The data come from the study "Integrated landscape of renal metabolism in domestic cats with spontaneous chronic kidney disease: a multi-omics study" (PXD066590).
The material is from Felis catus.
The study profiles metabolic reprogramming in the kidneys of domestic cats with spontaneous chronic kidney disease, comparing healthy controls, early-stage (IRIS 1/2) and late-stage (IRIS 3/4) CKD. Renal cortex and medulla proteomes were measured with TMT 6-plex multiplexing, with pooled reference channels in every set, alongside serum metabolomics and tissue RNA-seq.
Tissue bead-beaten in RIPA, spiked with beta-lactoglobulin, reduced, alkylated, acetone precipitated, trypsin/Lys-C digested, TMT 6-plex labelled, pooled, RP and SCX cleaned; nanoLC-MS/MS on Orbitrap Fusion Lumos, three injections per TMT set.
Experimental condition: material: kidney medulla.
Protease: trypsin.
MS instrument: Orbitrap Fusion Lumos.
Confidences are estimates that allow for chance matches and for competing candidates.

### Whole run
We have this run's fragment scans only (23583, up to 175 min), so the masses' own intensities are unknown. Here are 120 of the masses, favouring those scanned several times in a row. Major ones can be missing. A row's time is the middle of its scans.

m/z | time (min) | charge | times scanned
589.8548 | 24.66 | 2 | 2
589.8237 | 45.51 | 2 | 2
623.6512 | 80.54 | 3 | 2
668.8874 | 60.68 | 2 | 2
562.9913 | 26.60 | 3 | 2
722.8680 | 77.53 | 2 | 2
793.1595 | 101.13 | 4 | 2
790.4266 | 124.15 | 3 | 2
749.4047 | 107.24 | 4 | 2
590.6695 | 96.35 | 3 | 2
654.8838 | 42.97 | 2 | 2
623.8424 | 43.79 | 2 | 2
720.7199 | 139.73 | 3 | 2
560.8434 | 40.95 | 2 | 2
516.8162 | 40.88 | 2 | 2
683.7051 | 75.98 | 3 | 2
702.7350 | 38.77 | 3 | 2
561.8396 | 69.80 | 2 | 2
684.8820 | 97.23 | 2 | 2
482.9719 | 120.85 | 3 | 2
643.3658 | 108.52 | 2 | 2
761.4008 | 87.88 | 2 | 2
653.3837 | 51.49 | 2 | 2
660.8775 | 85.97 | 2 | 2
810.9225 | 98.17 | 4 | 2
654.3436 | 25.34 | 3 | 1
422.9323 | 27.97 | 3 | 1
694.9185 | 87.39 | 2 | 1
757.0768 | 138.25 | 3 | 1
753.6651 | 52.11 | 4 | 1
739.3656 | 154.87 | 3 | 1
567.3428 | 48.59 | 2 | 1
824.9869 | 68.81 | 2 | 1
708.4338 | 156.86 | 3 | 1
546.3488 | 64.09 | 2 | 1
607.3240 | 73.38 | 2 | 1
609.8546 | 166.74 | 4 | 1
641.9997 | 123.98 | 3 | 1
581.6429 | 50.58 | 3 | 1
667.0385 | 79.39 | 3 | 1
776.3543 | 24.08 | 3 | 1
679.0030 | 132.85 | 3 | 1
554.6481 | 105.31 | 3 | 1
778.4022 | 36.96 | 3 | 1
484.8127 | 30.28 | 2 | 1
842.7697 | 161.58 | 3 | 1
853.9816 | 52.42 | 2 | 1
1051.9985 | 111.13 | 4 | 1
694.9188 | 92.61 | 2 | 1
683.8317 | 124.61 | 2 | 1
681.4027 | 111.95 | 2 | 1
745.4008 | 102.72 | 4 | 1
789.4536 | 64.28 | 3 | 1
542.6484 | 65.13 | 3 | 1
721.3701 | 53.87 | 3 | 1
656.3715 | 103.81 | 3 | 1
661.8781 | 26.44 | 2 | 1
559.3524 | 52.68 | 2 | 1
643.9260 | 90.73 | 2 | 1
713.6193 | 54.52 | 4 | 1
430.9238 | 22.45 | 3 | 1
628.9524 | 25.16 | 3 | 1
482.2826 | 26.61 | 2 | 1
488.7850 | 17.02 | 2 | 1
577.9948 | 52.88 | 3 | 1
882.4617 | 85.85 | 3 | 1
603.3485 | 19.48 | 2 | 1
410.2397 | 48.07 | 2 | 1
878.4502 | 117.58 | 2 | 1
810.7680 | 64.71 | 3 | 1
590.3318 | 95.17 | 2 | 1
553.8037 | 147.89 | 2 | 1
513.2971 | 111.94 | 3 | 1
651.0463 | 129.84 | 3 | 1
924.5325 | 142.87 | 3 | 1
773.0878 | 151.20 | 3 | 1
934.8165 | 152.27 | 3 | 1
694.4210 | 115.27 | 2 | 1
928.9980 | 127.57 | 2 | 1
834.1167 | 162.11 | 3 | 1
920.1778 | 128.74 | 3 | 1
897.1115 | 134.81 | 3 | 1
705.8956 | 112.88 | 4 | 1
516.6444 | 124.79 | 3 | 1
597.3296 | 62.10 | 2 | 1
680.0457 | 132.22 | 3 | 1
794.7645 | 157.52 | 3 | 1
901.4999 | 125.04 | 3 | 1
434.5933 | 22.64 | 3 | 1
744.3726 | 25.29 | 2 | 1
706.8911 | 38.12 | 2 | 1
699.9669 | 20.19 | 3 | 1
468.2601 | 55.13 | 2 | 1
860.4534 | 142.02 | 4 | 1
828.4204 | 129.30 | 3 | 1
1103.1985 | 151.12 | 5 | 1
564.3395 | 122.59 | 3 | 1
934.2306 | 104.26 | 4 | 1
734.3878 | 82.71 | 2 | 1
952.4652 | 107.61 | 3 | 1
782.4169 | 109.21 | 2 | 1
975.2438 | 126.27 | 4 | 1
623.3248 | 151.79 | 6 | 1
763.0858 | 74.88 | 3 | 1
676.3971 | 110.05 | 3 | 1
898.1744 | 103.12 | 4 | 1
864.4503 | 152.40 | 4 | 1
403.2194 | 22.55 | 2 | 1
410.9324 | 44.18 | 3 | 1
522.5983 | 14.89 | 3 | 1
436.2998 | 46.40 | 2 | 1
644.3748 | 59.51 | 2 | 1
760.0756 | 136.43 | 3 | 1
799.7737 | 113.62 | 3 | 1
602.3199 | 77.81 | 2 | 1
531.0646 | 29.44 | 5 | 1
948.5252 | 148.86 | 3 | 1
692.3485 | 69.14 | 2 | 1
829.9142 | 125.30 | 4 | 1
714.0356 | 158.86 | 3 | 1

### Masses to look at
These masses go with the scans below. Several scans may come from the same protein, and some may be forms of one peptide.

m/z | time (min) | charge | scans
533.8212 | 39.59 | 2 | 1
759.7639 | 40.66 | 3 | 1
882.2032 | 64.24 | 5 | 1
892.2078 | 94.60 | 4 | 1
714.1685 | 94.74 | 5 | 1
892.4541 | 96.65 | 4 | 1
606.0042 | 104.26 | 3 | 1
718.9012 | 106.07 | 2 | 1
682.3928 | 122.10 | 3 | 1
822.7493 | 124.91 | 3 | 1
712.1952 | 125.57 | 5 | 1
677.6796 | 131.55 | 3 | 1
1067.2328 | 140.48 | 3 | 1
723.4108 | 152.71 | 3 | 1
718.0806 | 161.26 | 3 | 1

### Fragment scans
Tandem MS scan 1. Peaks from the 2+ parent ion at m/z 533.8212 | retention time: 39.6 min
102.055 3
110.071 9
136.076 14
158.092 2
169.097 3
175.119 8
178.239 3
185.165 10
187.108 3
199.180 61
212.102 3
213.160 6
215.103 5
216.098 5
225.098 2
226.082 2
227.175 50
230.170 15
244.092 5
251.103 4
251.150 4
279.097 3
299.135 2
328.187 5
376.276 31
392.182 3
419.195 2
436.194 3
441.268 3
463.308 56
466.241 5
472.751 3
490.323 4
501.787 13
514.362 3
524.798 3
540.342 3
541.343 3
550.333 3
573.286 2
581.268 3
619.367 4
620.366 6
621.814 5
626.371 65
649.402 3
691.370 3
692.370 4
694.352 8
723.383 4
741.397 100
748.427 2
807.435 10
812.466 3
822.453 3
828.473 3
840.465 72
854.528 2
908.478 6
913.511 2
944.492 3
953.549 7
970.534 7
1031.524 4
Peak annotations:
| m/z | ion |
|---|---|
| 376.276 | y1 |
| 463.308 | y2 |
| 626.371 | y3 |
| 741.397 | y4 |
| 840.465 | y5 |
| 953.549 | y6 |
| 227.175 | b2 |
| 441.268 | b4 |
| 691.370 | b6 |
| 723.383 | y4-H2O |
| 822.453 | y5-H2O |
| 199.180 | a2 |
| 185.165 | internal-LV-CO |
| 187.108 | internal-VD-CO |
| 213.160 | internal-LV |
| 215.103 | internal-VD |
| 251.103 | internal-YS |
| 279.097 | internal-DY |
| 328.187 | internal-LVD |
| 136.076 | imm. Y |
| 230.170 | cleaved tag |
Ranked matches:
- ILVDYSK[+229.1629] [0.99]
From: Glucose-6-phosphate isomerase (GPI, A0ABI7XMM7)

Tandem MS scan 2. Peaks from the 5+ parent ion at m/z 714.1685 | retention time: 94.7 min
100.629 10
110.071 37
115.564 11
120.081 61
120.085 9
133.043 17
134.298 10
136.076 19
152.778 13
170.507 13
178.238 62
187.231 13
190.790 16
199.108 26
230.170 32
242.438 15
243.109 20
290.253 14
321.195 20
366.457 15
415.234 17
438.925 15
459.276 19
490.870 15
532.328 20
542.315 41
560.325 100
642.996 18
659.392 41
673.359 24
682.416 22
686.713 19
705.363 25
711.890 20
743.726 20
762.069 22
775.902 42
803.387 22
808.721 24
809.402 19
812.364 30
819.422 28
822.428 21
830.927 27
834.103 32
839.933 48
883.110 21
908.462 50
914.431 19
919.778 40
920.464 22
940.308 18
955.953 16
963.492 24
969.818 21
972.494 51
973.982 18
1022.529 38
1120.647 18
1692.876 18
Peak annotations:
| m/z | ion |
|---|---|
| 1120.647 | y8 |
| 775.902 | y11^2+ |
| 839.933 | y12^2+ |
| 908.462 | y13^2+ |
| 972.494 | y14^2+ |
| 762.069 | y18^3+ |
| 969.818 | y23^3+ |
| 459.276 | b2 |
| 560.325 | b3 |
| 659.392 | b4 |
| 819.422 | b5 |
| 920.464 | b6 |
| 830.927 | y12-H2O^2+ |
| 963.492 | y14-H2O^2+ |
| 542.315 | b3-H2O |
| 243.109 | internal-NGA |
| 110.071 | imm. H |
| 120.081 | imm. F |
| 133.043 | imm. C(cam) |
| 230.170 | cleaved tag |
Ranked matches:
- [+229.1629]-TQTVC[+57.0215]TFTNGALVQHQEWDGK[+229.1629]ESTITR selected as M+1 [0.85]
From: Fatty acid binding protein 5 (A0ABI7W789)

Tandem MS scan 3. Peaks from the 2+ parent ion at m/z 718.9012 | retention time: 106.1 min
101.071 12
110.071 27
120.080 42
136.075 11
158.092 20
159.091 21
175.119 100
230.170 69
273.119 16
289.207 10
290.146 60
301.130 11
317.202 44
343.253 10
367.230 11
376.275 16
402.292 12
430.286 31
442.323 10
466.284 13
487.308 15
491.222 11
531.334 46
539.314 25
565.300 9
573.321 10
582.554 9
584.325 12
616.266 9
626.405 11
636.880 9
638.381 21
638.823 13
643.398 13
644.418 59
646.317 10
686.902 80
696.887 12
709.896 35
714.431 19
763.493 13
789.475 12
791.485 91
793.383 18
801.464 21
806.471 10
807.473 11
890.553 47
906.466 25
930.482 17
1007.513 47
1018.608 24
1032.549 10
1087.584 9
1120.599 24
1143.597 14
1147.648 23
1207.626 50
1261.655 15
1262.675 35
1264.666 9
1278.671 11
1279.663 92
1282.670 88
Peak annotations:
| m/z | ion |
|---|---|
| 175.119 | y1 |
| 290.146 | y2 |
| 646.317 | y5 |
| 793.383 | y6 |
| 906.466 | y7 |
| 1007.513 | y8 |
| 1120.599 | y9 |
| 317.202 | b1 |
| 430.286 | b2 |
| 531.334 | b3 |
| 644.418 | b4 |
| 791.485 | b5 |
| 890.553 | b6 |
| 1018.608 | b7 |
| 1147.648 | b8 |
| 1262.675 | b9 |
| 158.092 | y1-NH3 |
| 273.119 | y2-NH3 |
| 626.405 | b4-H2O |
| 289.207 | a1 |
| 402.292 | a2 |
| 763.493 | a5 |
| 709.896 | prec-H2O^2+ |
| 101.071 | imm. Q |
| 120.080 | imm. F |
| 230.170 | cleaved tag |
Ranked matches:
- [+229.1629]-SITLFVQEDR [0.99]
From: Thrombospondin 1 (THBS1, A0ABI7YQD1)

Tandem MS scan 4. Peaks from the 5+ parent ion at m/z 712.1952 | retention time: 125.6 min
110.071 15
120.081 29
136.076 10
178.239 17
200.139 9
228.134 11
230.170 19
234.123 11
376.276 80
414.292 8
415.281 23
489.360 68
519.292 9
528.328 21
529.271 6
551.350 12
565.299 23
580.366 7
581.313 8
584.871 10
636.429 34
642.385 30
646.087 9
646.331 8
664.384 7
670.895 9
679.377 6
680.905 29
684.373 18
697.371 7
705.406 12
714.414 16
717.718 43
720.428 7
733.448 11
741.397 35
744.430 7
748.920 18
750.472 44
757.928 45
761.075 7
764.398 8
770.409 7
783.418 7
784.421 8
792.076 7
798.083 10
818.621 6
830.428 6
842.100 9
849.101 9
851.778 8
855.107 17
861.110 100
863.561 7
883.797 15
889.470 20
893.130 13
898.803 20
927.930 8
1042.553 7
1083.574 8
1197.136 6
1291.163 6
Peak annotations:
| m/z | ion |
|---|---|
| 376.276 | y1 |
| 489.360 | y2 |
| 636.429 | y3 |
| 750.472 | y4 |
| 863.561 | y5 |
| 415.281 | b3^2+ |
| 528.328 | b5^2+ |
| 584.871 | b6^2+ |
| 642.385 | b7^2+ |
| 670.895 | b8^2+ |
| 714.414 | b9^2+ |
| 757.928 | b10^2+ |
| 679.377 | b15^3+ |
| 717.718 | b16^3+ |
| 741.397 | b17^3+ |
| 770.409 | b18^3+ |
| 842.100 | b20^3+ |
| 1291.163 | b21^2+ |
| 861.110 | b21^3+ |
| 898.803 | b22^3+ |
| 733.448 | y4-NH3 |
| 705.406 | b9-H2O^2+ |
| 748.920 | b10-H2O^2+ |
| 200.139 | internal-IN-CO |
| 228.134 | internal-IN |
| 110.071 | imm. H |
| 120.081 | imm. F |
| 230.170 | cleaved tag |
Ranked matches:
- [+229.1629]-K[+229.1629]IEPELDGSSPVTSHDASTNGLINFIK[+229.1629] [0.99]
From: Glucose-6-phosphate isomerase (GPI, A0ABI7XMM7)

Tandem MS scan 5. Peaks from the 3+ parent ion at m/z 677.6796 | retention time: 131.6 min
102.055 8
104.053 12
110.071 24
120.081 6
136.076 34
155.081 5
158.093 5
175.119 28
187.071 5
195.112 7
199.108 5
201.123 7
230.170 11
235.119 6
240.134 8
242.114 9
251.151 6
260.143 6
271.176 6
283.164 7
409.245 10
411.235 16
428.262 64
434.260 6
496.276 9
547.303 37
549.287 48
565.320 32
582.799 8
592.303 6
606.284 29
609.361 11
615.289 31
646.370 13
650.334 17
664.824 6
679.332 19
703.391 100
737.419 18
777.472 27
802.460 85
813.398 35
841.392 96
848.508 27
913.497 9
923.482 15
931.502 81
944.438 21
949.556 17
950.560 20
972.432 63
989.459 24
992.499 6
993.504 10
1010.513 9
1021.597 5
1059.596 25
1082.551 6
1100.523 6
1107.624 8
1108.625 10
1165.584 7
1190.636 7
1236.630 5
Peak annotations:
| m/z | ion |
|---|---|
| 175.119 | y1 |
| 547.303 | y5 |
| 646.370 | y6 |
| 703.391 | y7 |
| 802.460 | y8 |
| 931.502 | y9 |
| 1100.523 | b7 |
| 615.289 | b8^2+ |
| 664.824 | b9^2+ |
| 158.093 | y1-NH3 |
| 271.176 | y2-NH3 |
| 913.497 | y9-H2O |
| 606.284 | b8-H2O^2+ |
| 102.055 | imm. E |
| 104.053 | imm. M |
| 120.081 | imm. F |
| 136.076 | imm. Y |
| 230.170 | cleaved tag |
Ranked matches:
- GFDEYMK[+229.1629]EVGVGMALR [0.90]
From: Fatty acid binding protein 5 (A0ABI7W789)

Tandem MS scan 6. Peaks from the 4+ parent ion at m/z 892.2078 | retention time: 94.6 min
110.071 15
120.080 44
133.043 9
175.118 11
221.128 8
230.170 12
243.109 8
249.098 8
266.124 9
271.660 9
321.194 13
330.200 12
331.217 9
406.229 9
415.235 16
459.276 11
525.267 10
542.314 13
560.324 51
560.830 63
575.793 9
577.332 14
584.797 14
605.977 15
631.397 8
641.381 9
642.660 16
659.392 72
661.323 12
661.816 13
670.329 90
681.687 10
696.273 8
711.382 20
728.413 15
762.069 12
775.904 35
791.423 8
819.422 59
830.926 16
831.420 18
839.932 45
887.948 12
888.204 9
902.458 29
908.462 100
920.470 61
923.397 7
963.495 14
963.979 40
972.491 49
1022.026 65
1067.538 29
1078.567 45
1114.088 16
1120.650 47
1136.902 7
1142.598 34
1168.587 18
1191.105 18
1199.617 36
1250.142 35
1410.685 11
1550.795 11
Peak annotations:
| m/z | ion |
|---|---|
| 175.118 | y1 |
| 577.332 | y5 |
| 1120.650 | y8 |
| 560.830 | y8^2+ |
| 711.382 | y10^2+ |
| 1550.795 | y11 |
| 775.904 | y11^2+ |
| 839.932 | y12^2+ |
| 908.462 | y13^2+ |
| 605.977 | y13^3+ |
| 972.491 | y14^2+ |
| 1022.026 | y15^2+ |
| 681.687 | y15^3+ |
| 1078.567 | y16^2+ |
| 1114.088 | y17^2+ |
| 1142.598 | y18^2+ |
| 762.069 | y18^3+ |
| 1199.617 | y19^2+ |
| 1250.142 | y20^2+ |
| 331.217 | b1 |
| 459.276 | b2 |
| 560.324 | b3 |
| 659.392 | b4 |
| 819.422 | b5 |
| 920.470 | b6 |
| 1067.538 | b7 |
| 1168.587 | b8 |
| 1410.685 | b11 |
| 830.926 | y12-H2O^2+ |
| 831.420 | y12-NH3^2+ |
| 963.495 | y14-H2O^2+ |
| 963.979 | y14-NH3^2+ |
| 1191.105 | y19-NH3^2+ |
| 542.314 | b3-H2O |
| 641.381 | b4-H2O |
| 902.458 | b6-H2O |
| 631.397 | a4 |
| 791.423 | a5 |
| 887.948 | prec-NH3^4+ |
| 243.109 | internal-NGA |
| 266.124 | internal-QH |
| 110.071 | imm. H |
| 120.080 | imm. F |
| 133.043 | imm. C(cam) |
| 230.170 | cleaved tag |
| 888.204 | prec-NH3^4+ iso1 |
Ranked matches:
- [+229.1629]-TQTVC[+57.0215]TFTNGALVQHQEWDGK[+229.1629]ESTITR [0.99]
From: Fatty acid binding protein 5 (A0ABI7W789)

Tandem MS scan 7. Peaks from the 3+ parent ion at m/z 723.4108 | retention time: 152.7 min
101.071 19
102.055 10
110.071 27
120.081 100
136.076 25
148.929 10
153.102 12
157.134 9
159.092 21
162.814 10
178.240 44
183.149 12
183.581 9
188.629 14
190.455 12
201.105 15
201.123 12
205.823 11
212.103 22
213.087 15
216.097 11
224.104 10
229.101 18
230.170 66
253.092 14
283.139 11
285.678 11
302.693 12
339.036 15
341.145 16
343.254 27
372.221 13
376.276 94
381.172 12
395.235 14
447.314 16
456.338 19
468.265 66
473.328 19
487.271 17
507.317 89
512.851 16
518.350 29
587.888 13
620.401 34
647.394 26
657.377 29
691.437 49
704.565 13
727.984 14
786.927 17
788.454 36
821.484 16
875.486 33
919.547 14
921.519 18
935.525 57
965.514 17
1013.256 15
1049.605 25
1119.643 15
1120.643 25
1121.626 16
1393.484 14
Peak annotations:
| m/z | ion |
|---|---|
| 376.276 | y1 |
| 507.317 | y2 |
| 620.401 | y3 |
| 691.437 | y4 |
| 921.519 | y6 |
| 343.254 | b1 |
| 456.338 | b2 |
| 788.454 | b5 |
| 935.525 | b6 |
| 1119.643 | b8 |
| 101.071 | imm. Q |
| 102.055 | imm. E |
| 120.081 | imm. F |
| 230.170 | cleaved tag |
Ranked matches:
- [+229.1629]-ILM[+15.9949]ANFLAQTEALMK[+229.1629] [0.99]
From: Glucose-6-phosphate isomerase (GPI, A0ABI7XMM7)

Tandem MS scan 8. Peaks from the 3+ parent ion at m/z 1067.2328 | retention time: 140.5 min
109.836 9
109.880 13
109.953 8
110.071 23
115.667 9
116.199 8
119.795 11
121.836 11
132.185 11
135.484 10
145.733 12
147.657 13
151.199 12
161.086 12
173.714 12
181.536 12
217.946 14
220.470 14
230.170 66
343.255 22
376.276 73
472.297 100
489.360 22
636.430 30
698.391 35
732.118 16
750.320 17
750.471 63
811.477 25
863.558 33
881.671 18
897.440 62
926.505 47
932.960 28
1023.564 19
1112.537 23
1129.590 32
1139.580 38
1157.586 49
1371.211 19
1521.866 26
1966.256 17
Compared with scan 4, the neutral mass is about 357.26 Da lighter. Shared peaks include scan 4's y1, y2, y3, y4 and y5. Moved by the same mass, divided by the ion's charge: scan 4's b21^2+ to 1112.537 (b20^2+ here).
Peak annotations:
| m/z | ion |
|---|---|
| 376.276 | y1 |
| 489.360 | y2 |
| 636.430 | y3 |
| 750.471 | y4 |
| 863.558 | y5 |
| 1521.866 | y12 |
| 343.255 | b1 |
| 472.297 | b2 |
| 698.391 | b4 |
| 811.477 | b5 |
| 926.505 | b6 |
| 1157.586 | b9 |
| 897.440 | b15^2+ |
| 932.960 | b16^2+ |
| 1112.537 | b20^2+ |
| 1139.580 | b9-H2O |
| 1129.590 | a9 |
| 110.071 | imm. H |
| 230.170 | cleaved tag |
Ranked matches:
- [+229.1629]-IEPELDGSSPVTSHDASTNGLINFIK[+229.1629] [0.99]
From: Glucose-6-phosphate isomerase (GPI, A0ABI7XMM7)

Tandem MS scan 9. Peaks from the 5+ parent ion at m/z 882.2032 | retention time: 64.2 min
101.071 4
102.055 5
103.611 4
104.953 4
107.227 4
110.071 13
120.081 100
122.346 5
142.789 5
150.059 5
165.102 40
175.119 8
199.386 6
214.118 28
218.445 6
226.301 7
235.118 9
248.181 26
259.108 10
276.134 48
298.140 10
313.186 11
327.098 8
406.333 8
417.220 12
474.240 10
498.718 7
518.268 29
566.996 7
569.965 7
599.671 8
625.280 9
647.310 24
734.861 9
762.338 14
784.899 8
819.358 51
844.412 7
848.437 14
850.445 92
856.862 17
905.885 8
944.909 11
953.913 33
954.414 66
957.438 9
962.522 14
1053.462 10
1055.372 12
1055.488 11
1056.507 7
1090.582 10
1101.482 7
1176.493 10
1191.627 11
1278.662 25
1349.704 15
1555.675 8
Peak annotations:
| m/z | ion |
|---|---|
| 175.119 | y1 |
| 417.220 | y3 |
| 518.268 | y4 |
| 647.310 | y5 |
| 762.338 | y6 |
| 819.358 | y7 |
| 1053.462 | y9 |
| 856.862 | y14^2+ |
| 953.913 | y16^2+ |
| 944.909 | y16-H2O^2+ |
| 313.186 | internal-VNV |
| 101.071 | imm. Q |
| 102.055 | imm. E |
| 110.071 | imm. H |
| 120.081 | imm. F |
| 954.414 | y16^2+ iso1 |
Ranked matches:
- [+229.1629]-FQVNVINESHESSAAVDNNTDPPHYEETSFGDETQNR [0.90]
From: Solute carrier family 12 member 1 (SLC12A1, A0ABI7XXG8)

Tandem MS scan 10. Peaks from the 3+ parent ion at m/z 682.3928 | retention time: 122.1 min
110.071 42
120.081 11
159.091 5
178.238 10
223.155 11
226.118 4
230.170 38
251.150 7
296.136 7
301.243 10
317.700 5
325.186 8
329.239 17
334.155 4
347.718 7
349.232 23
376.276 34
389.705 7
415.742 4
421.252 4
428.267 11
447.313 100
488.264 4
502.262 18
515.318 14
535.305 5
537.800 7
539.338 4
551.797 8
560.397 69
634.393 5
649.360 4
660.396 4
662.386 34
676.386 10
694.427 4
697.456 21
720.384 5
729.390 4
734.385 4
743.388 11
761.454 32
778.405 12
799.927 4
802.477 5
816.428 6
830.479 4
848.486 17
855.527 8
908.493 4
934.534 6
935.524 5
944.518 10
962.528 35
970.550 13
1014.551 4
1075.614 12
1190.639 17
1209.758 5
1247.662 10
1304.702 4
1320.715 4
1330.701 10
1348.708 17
Peak annotations:
| m/z | ion |
|---|---|
| 376.276 | y1 |
| 447.313 | y2 |
| 560.397 | y3 |
| 697.456 | y4 |
| 349.232 | y4^2+ |
| 855.527 | y6 |
| 428.267 | y6^2+ |
| 970.550 | y7 |
| 329.239 | b1 |
| 515.318 | b2 |
| 662.386 | b3 |
| 761.454 | b4 |
| 848.486 | b5 |
| 962.528 | b6 |
| 1075.614 | b7 |
| 1190.639 | b8 |
| 1247.662 | b9 |
| 1348.708 | b10 |
| 743.388 | b11^2+ |
| 799.927 | b12^2+ |
| 830.479 | b5-H2O |
| 944.518 | b6-H2O |
| 1330.701 | b10-H2O |
| 734.385 | b11-H2O^2+ |
| 301.243 | a1 |
| 634.393 | a3 |
| 934.534 | a6 |
| 1320.715 | a10 |
| 676.386 | prec-H2O^3+ |
| 223.155 | internal-HI-CO |
| 251.150 | internal-HI |
| 296.136 | internal-GTH |
| 334.155 | internal-WF |
| 110.071 | imm. H |
| 120.081 | imm. F |
| 159.091 | imm. W |
| 230.170 | cleaved tag |
Ranked matches:
- [+229.1629]-VWFVSNIDGTHIAK[+229.1629] [0.99]
From: Glucose-6-phosphate isomerase (GPI, A0ABI7XMM7)

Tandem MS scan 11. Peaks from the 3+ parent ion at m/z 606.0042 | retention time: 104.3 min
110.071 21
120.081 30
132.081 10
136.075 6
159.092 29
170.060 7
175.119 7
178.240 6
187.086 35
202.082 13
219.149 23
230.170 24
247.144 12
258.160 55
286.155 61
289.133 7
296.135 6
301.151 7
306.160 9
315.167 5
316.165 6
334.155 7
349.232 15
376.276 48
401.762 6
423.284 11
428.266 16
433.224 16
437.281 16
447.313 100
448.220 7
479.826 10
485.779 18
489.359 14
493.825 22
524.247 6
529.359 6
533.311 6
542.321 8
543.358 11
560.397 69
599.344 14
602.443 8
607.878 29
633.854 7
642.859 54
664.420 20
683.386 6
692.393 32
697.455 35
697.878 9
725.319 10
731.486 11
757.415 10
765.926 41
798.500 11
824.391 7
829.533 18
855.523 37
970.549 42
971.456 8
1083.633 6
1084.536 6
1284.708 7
Relative to scan 10, the neutral mass is about 229.17 Da lighter. Recurring here: that scan's y1, y2, y3, y4, y4^2+, y6, y6^2+ and y7. Shifted by that mass: that scan's b2 to 286.155, b3 to 433.224.
Peak annotations:
| m/z | ion |
|---|---|
| 376.276 | y1 |
| 447.313 | y2 |
| 560.397 | y3 |
| 697.455 | y4 |
| 349.232 | y4^2+ |
| 798.500 | y5 |
| 855.523 | y6 |
| 428.266 | y6^2+ |
| 970.549 | y7 |
| 485.779 | y7^2+ |
| 1083.633 | y8 |
| 542.321 | y8^2+ |
| 599.344 | y9^2+ |
| 1284.708 | y10 |
| 642.859 | y10^2+ |
| 692.393 | y11^2+ |
| 765.926 | y12^2+ |
| 286.155 | b2 |
| 433.224 | b3 |
| 533.311 | y8-H2O^2+ |
| 633.854 | y10-H2O^2+ |
| 683.386 | y11-H2O^2+ |
| 757.415 | y12-NH3^2+ |
| 258.160 | a2 |
| 202.082 | internal-SN |
| 219.149 | internal-FV-CO |
| 247.144 | internal-FV |
| 296.135 | internal-GTH |
| 301.151 | internal-VSN |
| 306.160 | internal-WF-CO |
| 315.167 | internal-SNI |
| 334.155 | internal-WF |
| 448.220 | internal-FVSN |
| 110.071 | imm. H |
| 120.081 | imm. F |
| 159.092 | imm. W |
| 230.170 | cleaved tag |
Ranked matches:
- VWFVSNIDGTHIAK[+229.1629] [0.99]
From: Glucose-6-phosphate isomerase (GPI, A0ABI7XMM7)

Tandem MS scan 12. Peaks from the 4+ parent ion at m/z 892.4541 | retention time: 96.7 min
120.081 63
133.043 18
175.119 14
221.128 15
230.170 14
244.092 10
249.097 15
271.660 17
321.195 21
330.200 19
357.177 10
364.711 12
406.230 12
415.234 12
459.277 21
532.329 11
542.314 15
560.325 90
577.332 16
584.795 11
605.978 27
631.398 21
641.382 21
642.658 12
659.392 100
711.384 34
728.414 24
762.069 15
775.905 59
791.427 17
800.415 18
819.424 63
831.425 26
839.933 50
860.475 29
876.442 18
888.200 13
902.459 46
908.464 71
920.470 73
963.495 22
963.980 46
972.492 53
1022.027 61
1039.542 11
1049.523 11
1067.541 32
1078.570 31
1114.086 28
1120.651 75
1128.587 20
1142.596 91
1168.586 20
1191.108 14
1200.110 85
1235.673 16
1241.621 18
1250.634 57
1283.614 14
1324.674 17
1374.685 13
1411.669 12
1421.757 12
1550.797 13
Compared with scan 6, the neutral mass is about 0.99 Da heavier. Shared peaks include scan 6's y13^2+, y13^3+, y14^2+, y15^2+, y16^2+, y17^2+, y18^2+ and y18^3+. Shifted by that mass, divided by the ion's charge: scan 6's b11 to 1411.669, y19^2+ to 1200.110, y20^2+ to 1250.634.
Peak annotations:
| m/z | ion |
|---|---|
| 175.119 | y1 |
| 577.332 | y5 |
| 1120.651 | y8 |
| 1235.673 | y9 |
| 1421.757 | y10 |
| 711.384 | y10^2+ |
| 1550.797 | y11 |
| 775.905 | y11^2+ |
| 839.933 | y12^2+ |
| 908.464 | y13^2+ |
| 605.978 | y13^3+ |
| 972.492 | y14^2+ |
| 1022.027 | y15^2+ |
| 1078.570 | y16^2+ |
| 1114.086 | y17^2+ |
| 1142.596 | y18^2+ |
| 762.069 | y18^3+ |
| 1200.110 | y19^2+ |
| 800.415 | y19^3+ |
| 1250.634 | y20^2+ |
| 1374.685 | y22^2+ |
| 459.277 | b2 |
| 560.325 | b3 |
| 659.392 | b4 |
| 819.424 | b5 |
| 920.470 | b6 |
| 1067.541 | b7 |
| 1168.586 | b8 |
| 1283.614 | b9 |
| 1411.669 | b11 |
| 831.425 | y12-NH3^2+ |
| 963.495 | y14-H2O^2+ |
| 963.980 | y14-NH3^2+ |
| 1191.108 | y19-H2O^2+ |
| 1241.621 | y20-H2O^2+ |
| 542.314 | b3-H2O |
| 641.382 | b4-H2O |
| 902.459 | b6-H2O |
| 1049.523 | b7-H2O |
| 631.398 | a4 |
| 791.427 | a5 |
| 1039.542 | a7 |
| 888.200 | prec-NH3^4+ |
| 244.092 | internal-N[+0.9840]GA |
| 357.177 | internal-N[+0.9840]GAL |
| 120.081 | imm. F |
| 133.043 | imm. C(cam) |
| 230.170 | cleaved tag |
Ranked matches:
- [+229.1629]-TQTVC[+57.0215]TFTN[+0.9840]GALVQHQEWDGK[+229.1629]ESTITR [0.99]
From: Fatty acid binding protein 5 (A0ABI7W789)

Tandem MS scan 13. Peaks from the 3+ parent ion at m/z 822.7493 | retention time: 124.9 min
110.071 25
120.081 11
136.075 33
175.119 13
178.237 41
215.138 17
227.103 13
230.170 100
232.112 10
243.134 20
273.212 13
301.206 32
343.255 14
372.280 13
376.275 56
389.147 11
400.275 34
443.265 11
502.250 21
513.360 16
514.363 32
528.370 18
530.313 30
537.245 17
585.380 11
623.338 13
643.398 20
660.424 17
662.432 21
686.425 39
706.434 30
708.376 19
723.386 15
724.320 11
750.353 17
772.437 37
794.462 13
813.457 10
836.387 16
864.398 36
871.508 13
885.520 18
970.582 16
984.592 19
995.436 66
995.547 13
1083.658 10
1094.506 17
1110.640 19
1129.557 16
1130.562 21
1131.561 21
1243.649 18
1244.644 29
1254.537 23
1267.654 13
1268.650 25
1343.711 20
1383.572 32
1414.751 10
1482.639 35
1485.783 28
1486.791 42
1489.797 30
Peak annotations:
| m/z | ion |
|---|---|
| 175.119 | y1 |
| 537.245 | y4 |
| 750.353 | y6 |
| 864.398 | y7 |
| 995.436 | y8 |
| 1094.506 | y9 |
| 1254.537 | y10 |
| 1383.572 | y11 |
| 1482.639 | y12 |
| 243.134 | b2 |
| 772.437 | b5 |
| 885.520 | b6 |
| 443.265 | b6^2+ |
| 984.592 | b7 |
| 1083.658 | b8 |
| 215.138 | a2 |
| 389.147 | internal-VEC[+57.0215] |
| 528.370 | internal-GK[+229.1629]L |
| 530.313 | internal-DGK[+229.1629] |
| 643.398 | internal-DGK[+229.1629]L |
| 230.170 | cleaved tag |
Ranked matches:
- LEDGK[+229.1629]LVVEC[+57.0215]VMNNVTC[+57.0215]TR [0.99]
From: Fatty acid binding protein 5 (A0ABI7W789)

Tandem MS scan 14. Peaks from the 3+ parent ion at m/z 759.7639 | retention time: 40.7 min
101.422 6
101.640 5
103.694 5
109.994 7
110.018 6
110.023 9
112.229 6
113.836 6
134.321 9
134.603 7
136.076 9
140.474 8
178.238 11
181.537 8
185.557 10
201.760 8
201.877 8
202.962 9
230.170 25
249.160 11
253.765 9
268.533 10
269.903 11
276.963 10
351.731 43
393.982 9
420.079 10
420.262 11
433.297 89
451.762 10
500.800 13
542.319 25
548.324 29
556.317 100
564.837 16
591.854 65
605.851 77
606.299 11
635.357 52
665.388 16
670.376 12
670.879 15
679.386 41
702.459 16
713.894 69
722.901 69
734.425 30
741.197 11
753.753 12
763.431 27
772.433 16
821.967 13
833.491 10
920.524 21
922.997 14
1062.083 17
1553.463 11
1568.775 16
Peak annotations:
| m/z | ion |
|---|---|
| 433.297 | y2 |
| 548.324 | y3 |
| 635.357 | y4 |
| 734.425 | y5 |
| 833.491 | y6 |
| 920.524 | y7 |
| 702.459 | b2 |
| 351.731 | b2^2+ |
| 420.262 | b3^2+ |
| 556.317 | b6^2+ |
| 605.851 | b7^2+ |
| 679.386 | b8^2+ |
| 722.901 | b9^2+ |
| 772.433 | b10^2+ |
| 821.967 | b11^2+ |
| 922.997 | b13^2+ |
| 451.762 | y7-H2O^2+ |
| 670.376 | b8-H2O^2+ |
| 713.894 | b9-H2O^2+ |
| 763.431 | b10-H2O^2+ |
| 230.170 | cleaved tag |
| 670.879 | b8-H2O^2+ iso1 |
Ranked matches:
- [+229.1629]-K[+229.1629]DHSGQVFSVVSN[+0.9840]GK[+229.1629] [0.99]
From: Thrombospondin 1 (THBS1, A0ABI7YQD1)

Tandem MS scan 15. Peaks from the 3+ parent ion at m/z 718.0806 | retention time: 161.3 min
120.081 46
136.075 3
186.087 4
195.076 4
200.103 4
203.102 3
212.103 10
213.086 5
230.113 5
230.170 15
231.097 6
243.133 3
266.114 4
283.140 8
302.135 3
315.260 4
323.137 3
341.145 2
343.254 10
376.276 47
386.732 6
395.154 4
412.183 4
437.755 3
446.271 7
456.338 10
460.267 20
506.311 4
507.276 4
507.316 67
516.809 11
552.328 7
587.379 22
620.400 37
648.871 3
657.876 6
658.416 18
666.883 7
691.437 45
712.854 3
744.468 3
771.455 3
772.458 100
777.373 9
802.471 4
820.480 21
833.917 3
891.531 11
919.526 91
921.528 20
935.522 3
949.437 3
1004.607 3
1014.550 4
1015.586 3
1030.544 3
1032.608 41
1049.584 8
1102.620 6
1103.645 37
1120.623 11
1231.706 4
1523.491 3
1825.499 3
Compared with scan 7, the neutral mass is about 15.99 Da lighter. The peaks in common include scan 7's b1, b2, y1, y2, y3, y4 and y6. Moved by the same mass: that scan's b5 to 772.458, b6 to 919.526, b8 to 1103.645.
Peak annotations:
| m/z | ion |
|---|---|
| 376.276 | y1 |
| 507.316 | y2 |
| 620.400 | y3 |
| 691.437 | y4 |
| 820.480 | y5 |
| 921.528 | y6 |
| 1049.584 | y7 |
| 1120.623 | y8 |
| 343.254 | b1 |
| 456.338 | b2 |
| 587.379 | b3 |
| 658.416 | b4 |
| 772.458 | b5 |
| 919.526 | b6 |
| 1032.608 | b7 |
| 1103.645 | b8 |
| 1231.706 | b9 |
| 802.471 | y5-H2O |
| 1102.620 | y8-H2O |
| 1015.586 | b7-NH3 |
| 315.260 | a1 |
| 744.468 | a5 |
| 891.531 | a6 |
| 186.087 | internal-AN |
| 200.103 | internal-AQ |
| 203.102 | internal-TE-CO |
| 212.103 | internal-QT-H2O |
| 213.086 | internal-TE-H2O |
| 230.113 | internal-QT |
| 231.097 | internal-TE |
| 302.135 | internal-TEA |
| 120.081 | imm. F |
| 230.170 | cleaved tag |
Ranked matches:
- [+229.1629]-ILMANFLAQTEALMK[+229.1629] [0.99]
From: Glucose-6-phosphate isomerase (GPI, A0ABI7XMM7)

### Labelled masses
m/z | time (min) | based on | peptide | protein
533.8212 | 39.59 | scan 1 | ILVDYSK[+229.1629] | GPI
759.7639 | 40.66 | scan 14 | [+229.1629]-K[+229.1629]DHSGQVFSVVSN[+0.9840]GK[+229.1629] | THBS1
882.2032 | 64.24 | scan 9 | [+229.1629]-FQVNVINESHESSAAVDNNTDPPHYEETSFGDETQNR | SLC12A1
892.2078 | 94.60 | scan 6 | [+229.1629]-TQTVC[+57.0215]TFTNGALVQHQEWDGK[+229.1629]ESTITR | Fatty acid binding protein 5 (A0ABI7W789)
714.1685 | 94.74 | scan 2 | [+229.1629]-TQTVC[+57.0215]TFTNGALVQHQEWDGK[+229.1629]ESTITR selected as M+1 | Fatty acid binding protein 5 (A0ABI7W789)
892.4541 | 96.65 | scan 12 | [+229.1629]-TQTVC[+57.0215]TFTN[+0.9840]GALVQHQEWDGK[+229.1629]ESTITR | Fatty acid binding protein 5 (A0ABI7W789)
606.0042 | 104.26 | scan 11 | VWFVSNIDGTHIAK[+229.1629] | GPI
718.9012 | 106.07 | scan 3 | [+229.1629]-SITLFVQEDR | THBS1
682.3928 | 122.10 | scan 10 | [+229.1629]-VWFVSNIDGTHIAK[+229.1629] | GPI
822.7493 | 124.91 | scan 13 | LEDGK[+229.1629]LVVEC[+57.0215]VMNNVTC[+57.0215]TR | Fatty acid binding protein 5 (A0ABI7W789)
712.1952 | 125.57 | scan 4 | [+229.1629]-K[+229.1629]IEPELDGSSPVTSHDASTNGLINFIK[+229.1629] | GPI
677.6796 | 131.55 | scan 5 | GFDEYMK[+229.1629]EVGVGMALR | Fatty acid binding protein 5 (A0ABI7W789)
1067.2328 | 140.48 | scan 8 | [+229.1629]-IEPELDGSSPVTSHDASTNGLINFIK[+229.1629] | GPI
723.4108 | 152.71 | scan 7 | [+229.1629]-ILM[+15.9949]ANFLAQTEALMK[+229.1629] | GPI
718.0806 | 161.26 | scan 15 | [+229.1629]-ILMANFLAQTEALMK[+229.1629] | GPI

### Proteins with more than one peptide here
- Scans 1, 4, 7, 8, 10, 11 and 15: 5 peptides of Glucose-6-phosphate isomerase (GPI, A0ABI7XMM7). These scans cover residues 131-137, 261-274, 504-518 and 604-630 of its 638 residues.
- Scans 2, 5, 6, 12 and 13: 3 peptides of Fatty acid binding protein 5 (A0ABI7W789). These scans cover residues 213-228, 278-304 and 306-324 of its 330 residues.
- Scans 3 and 14: 2 peptides of Thrombospondin 1 (THBS1, A0ABI7YQD1). These scans cover residues 110-124 and 155-164 of its 1170 residues.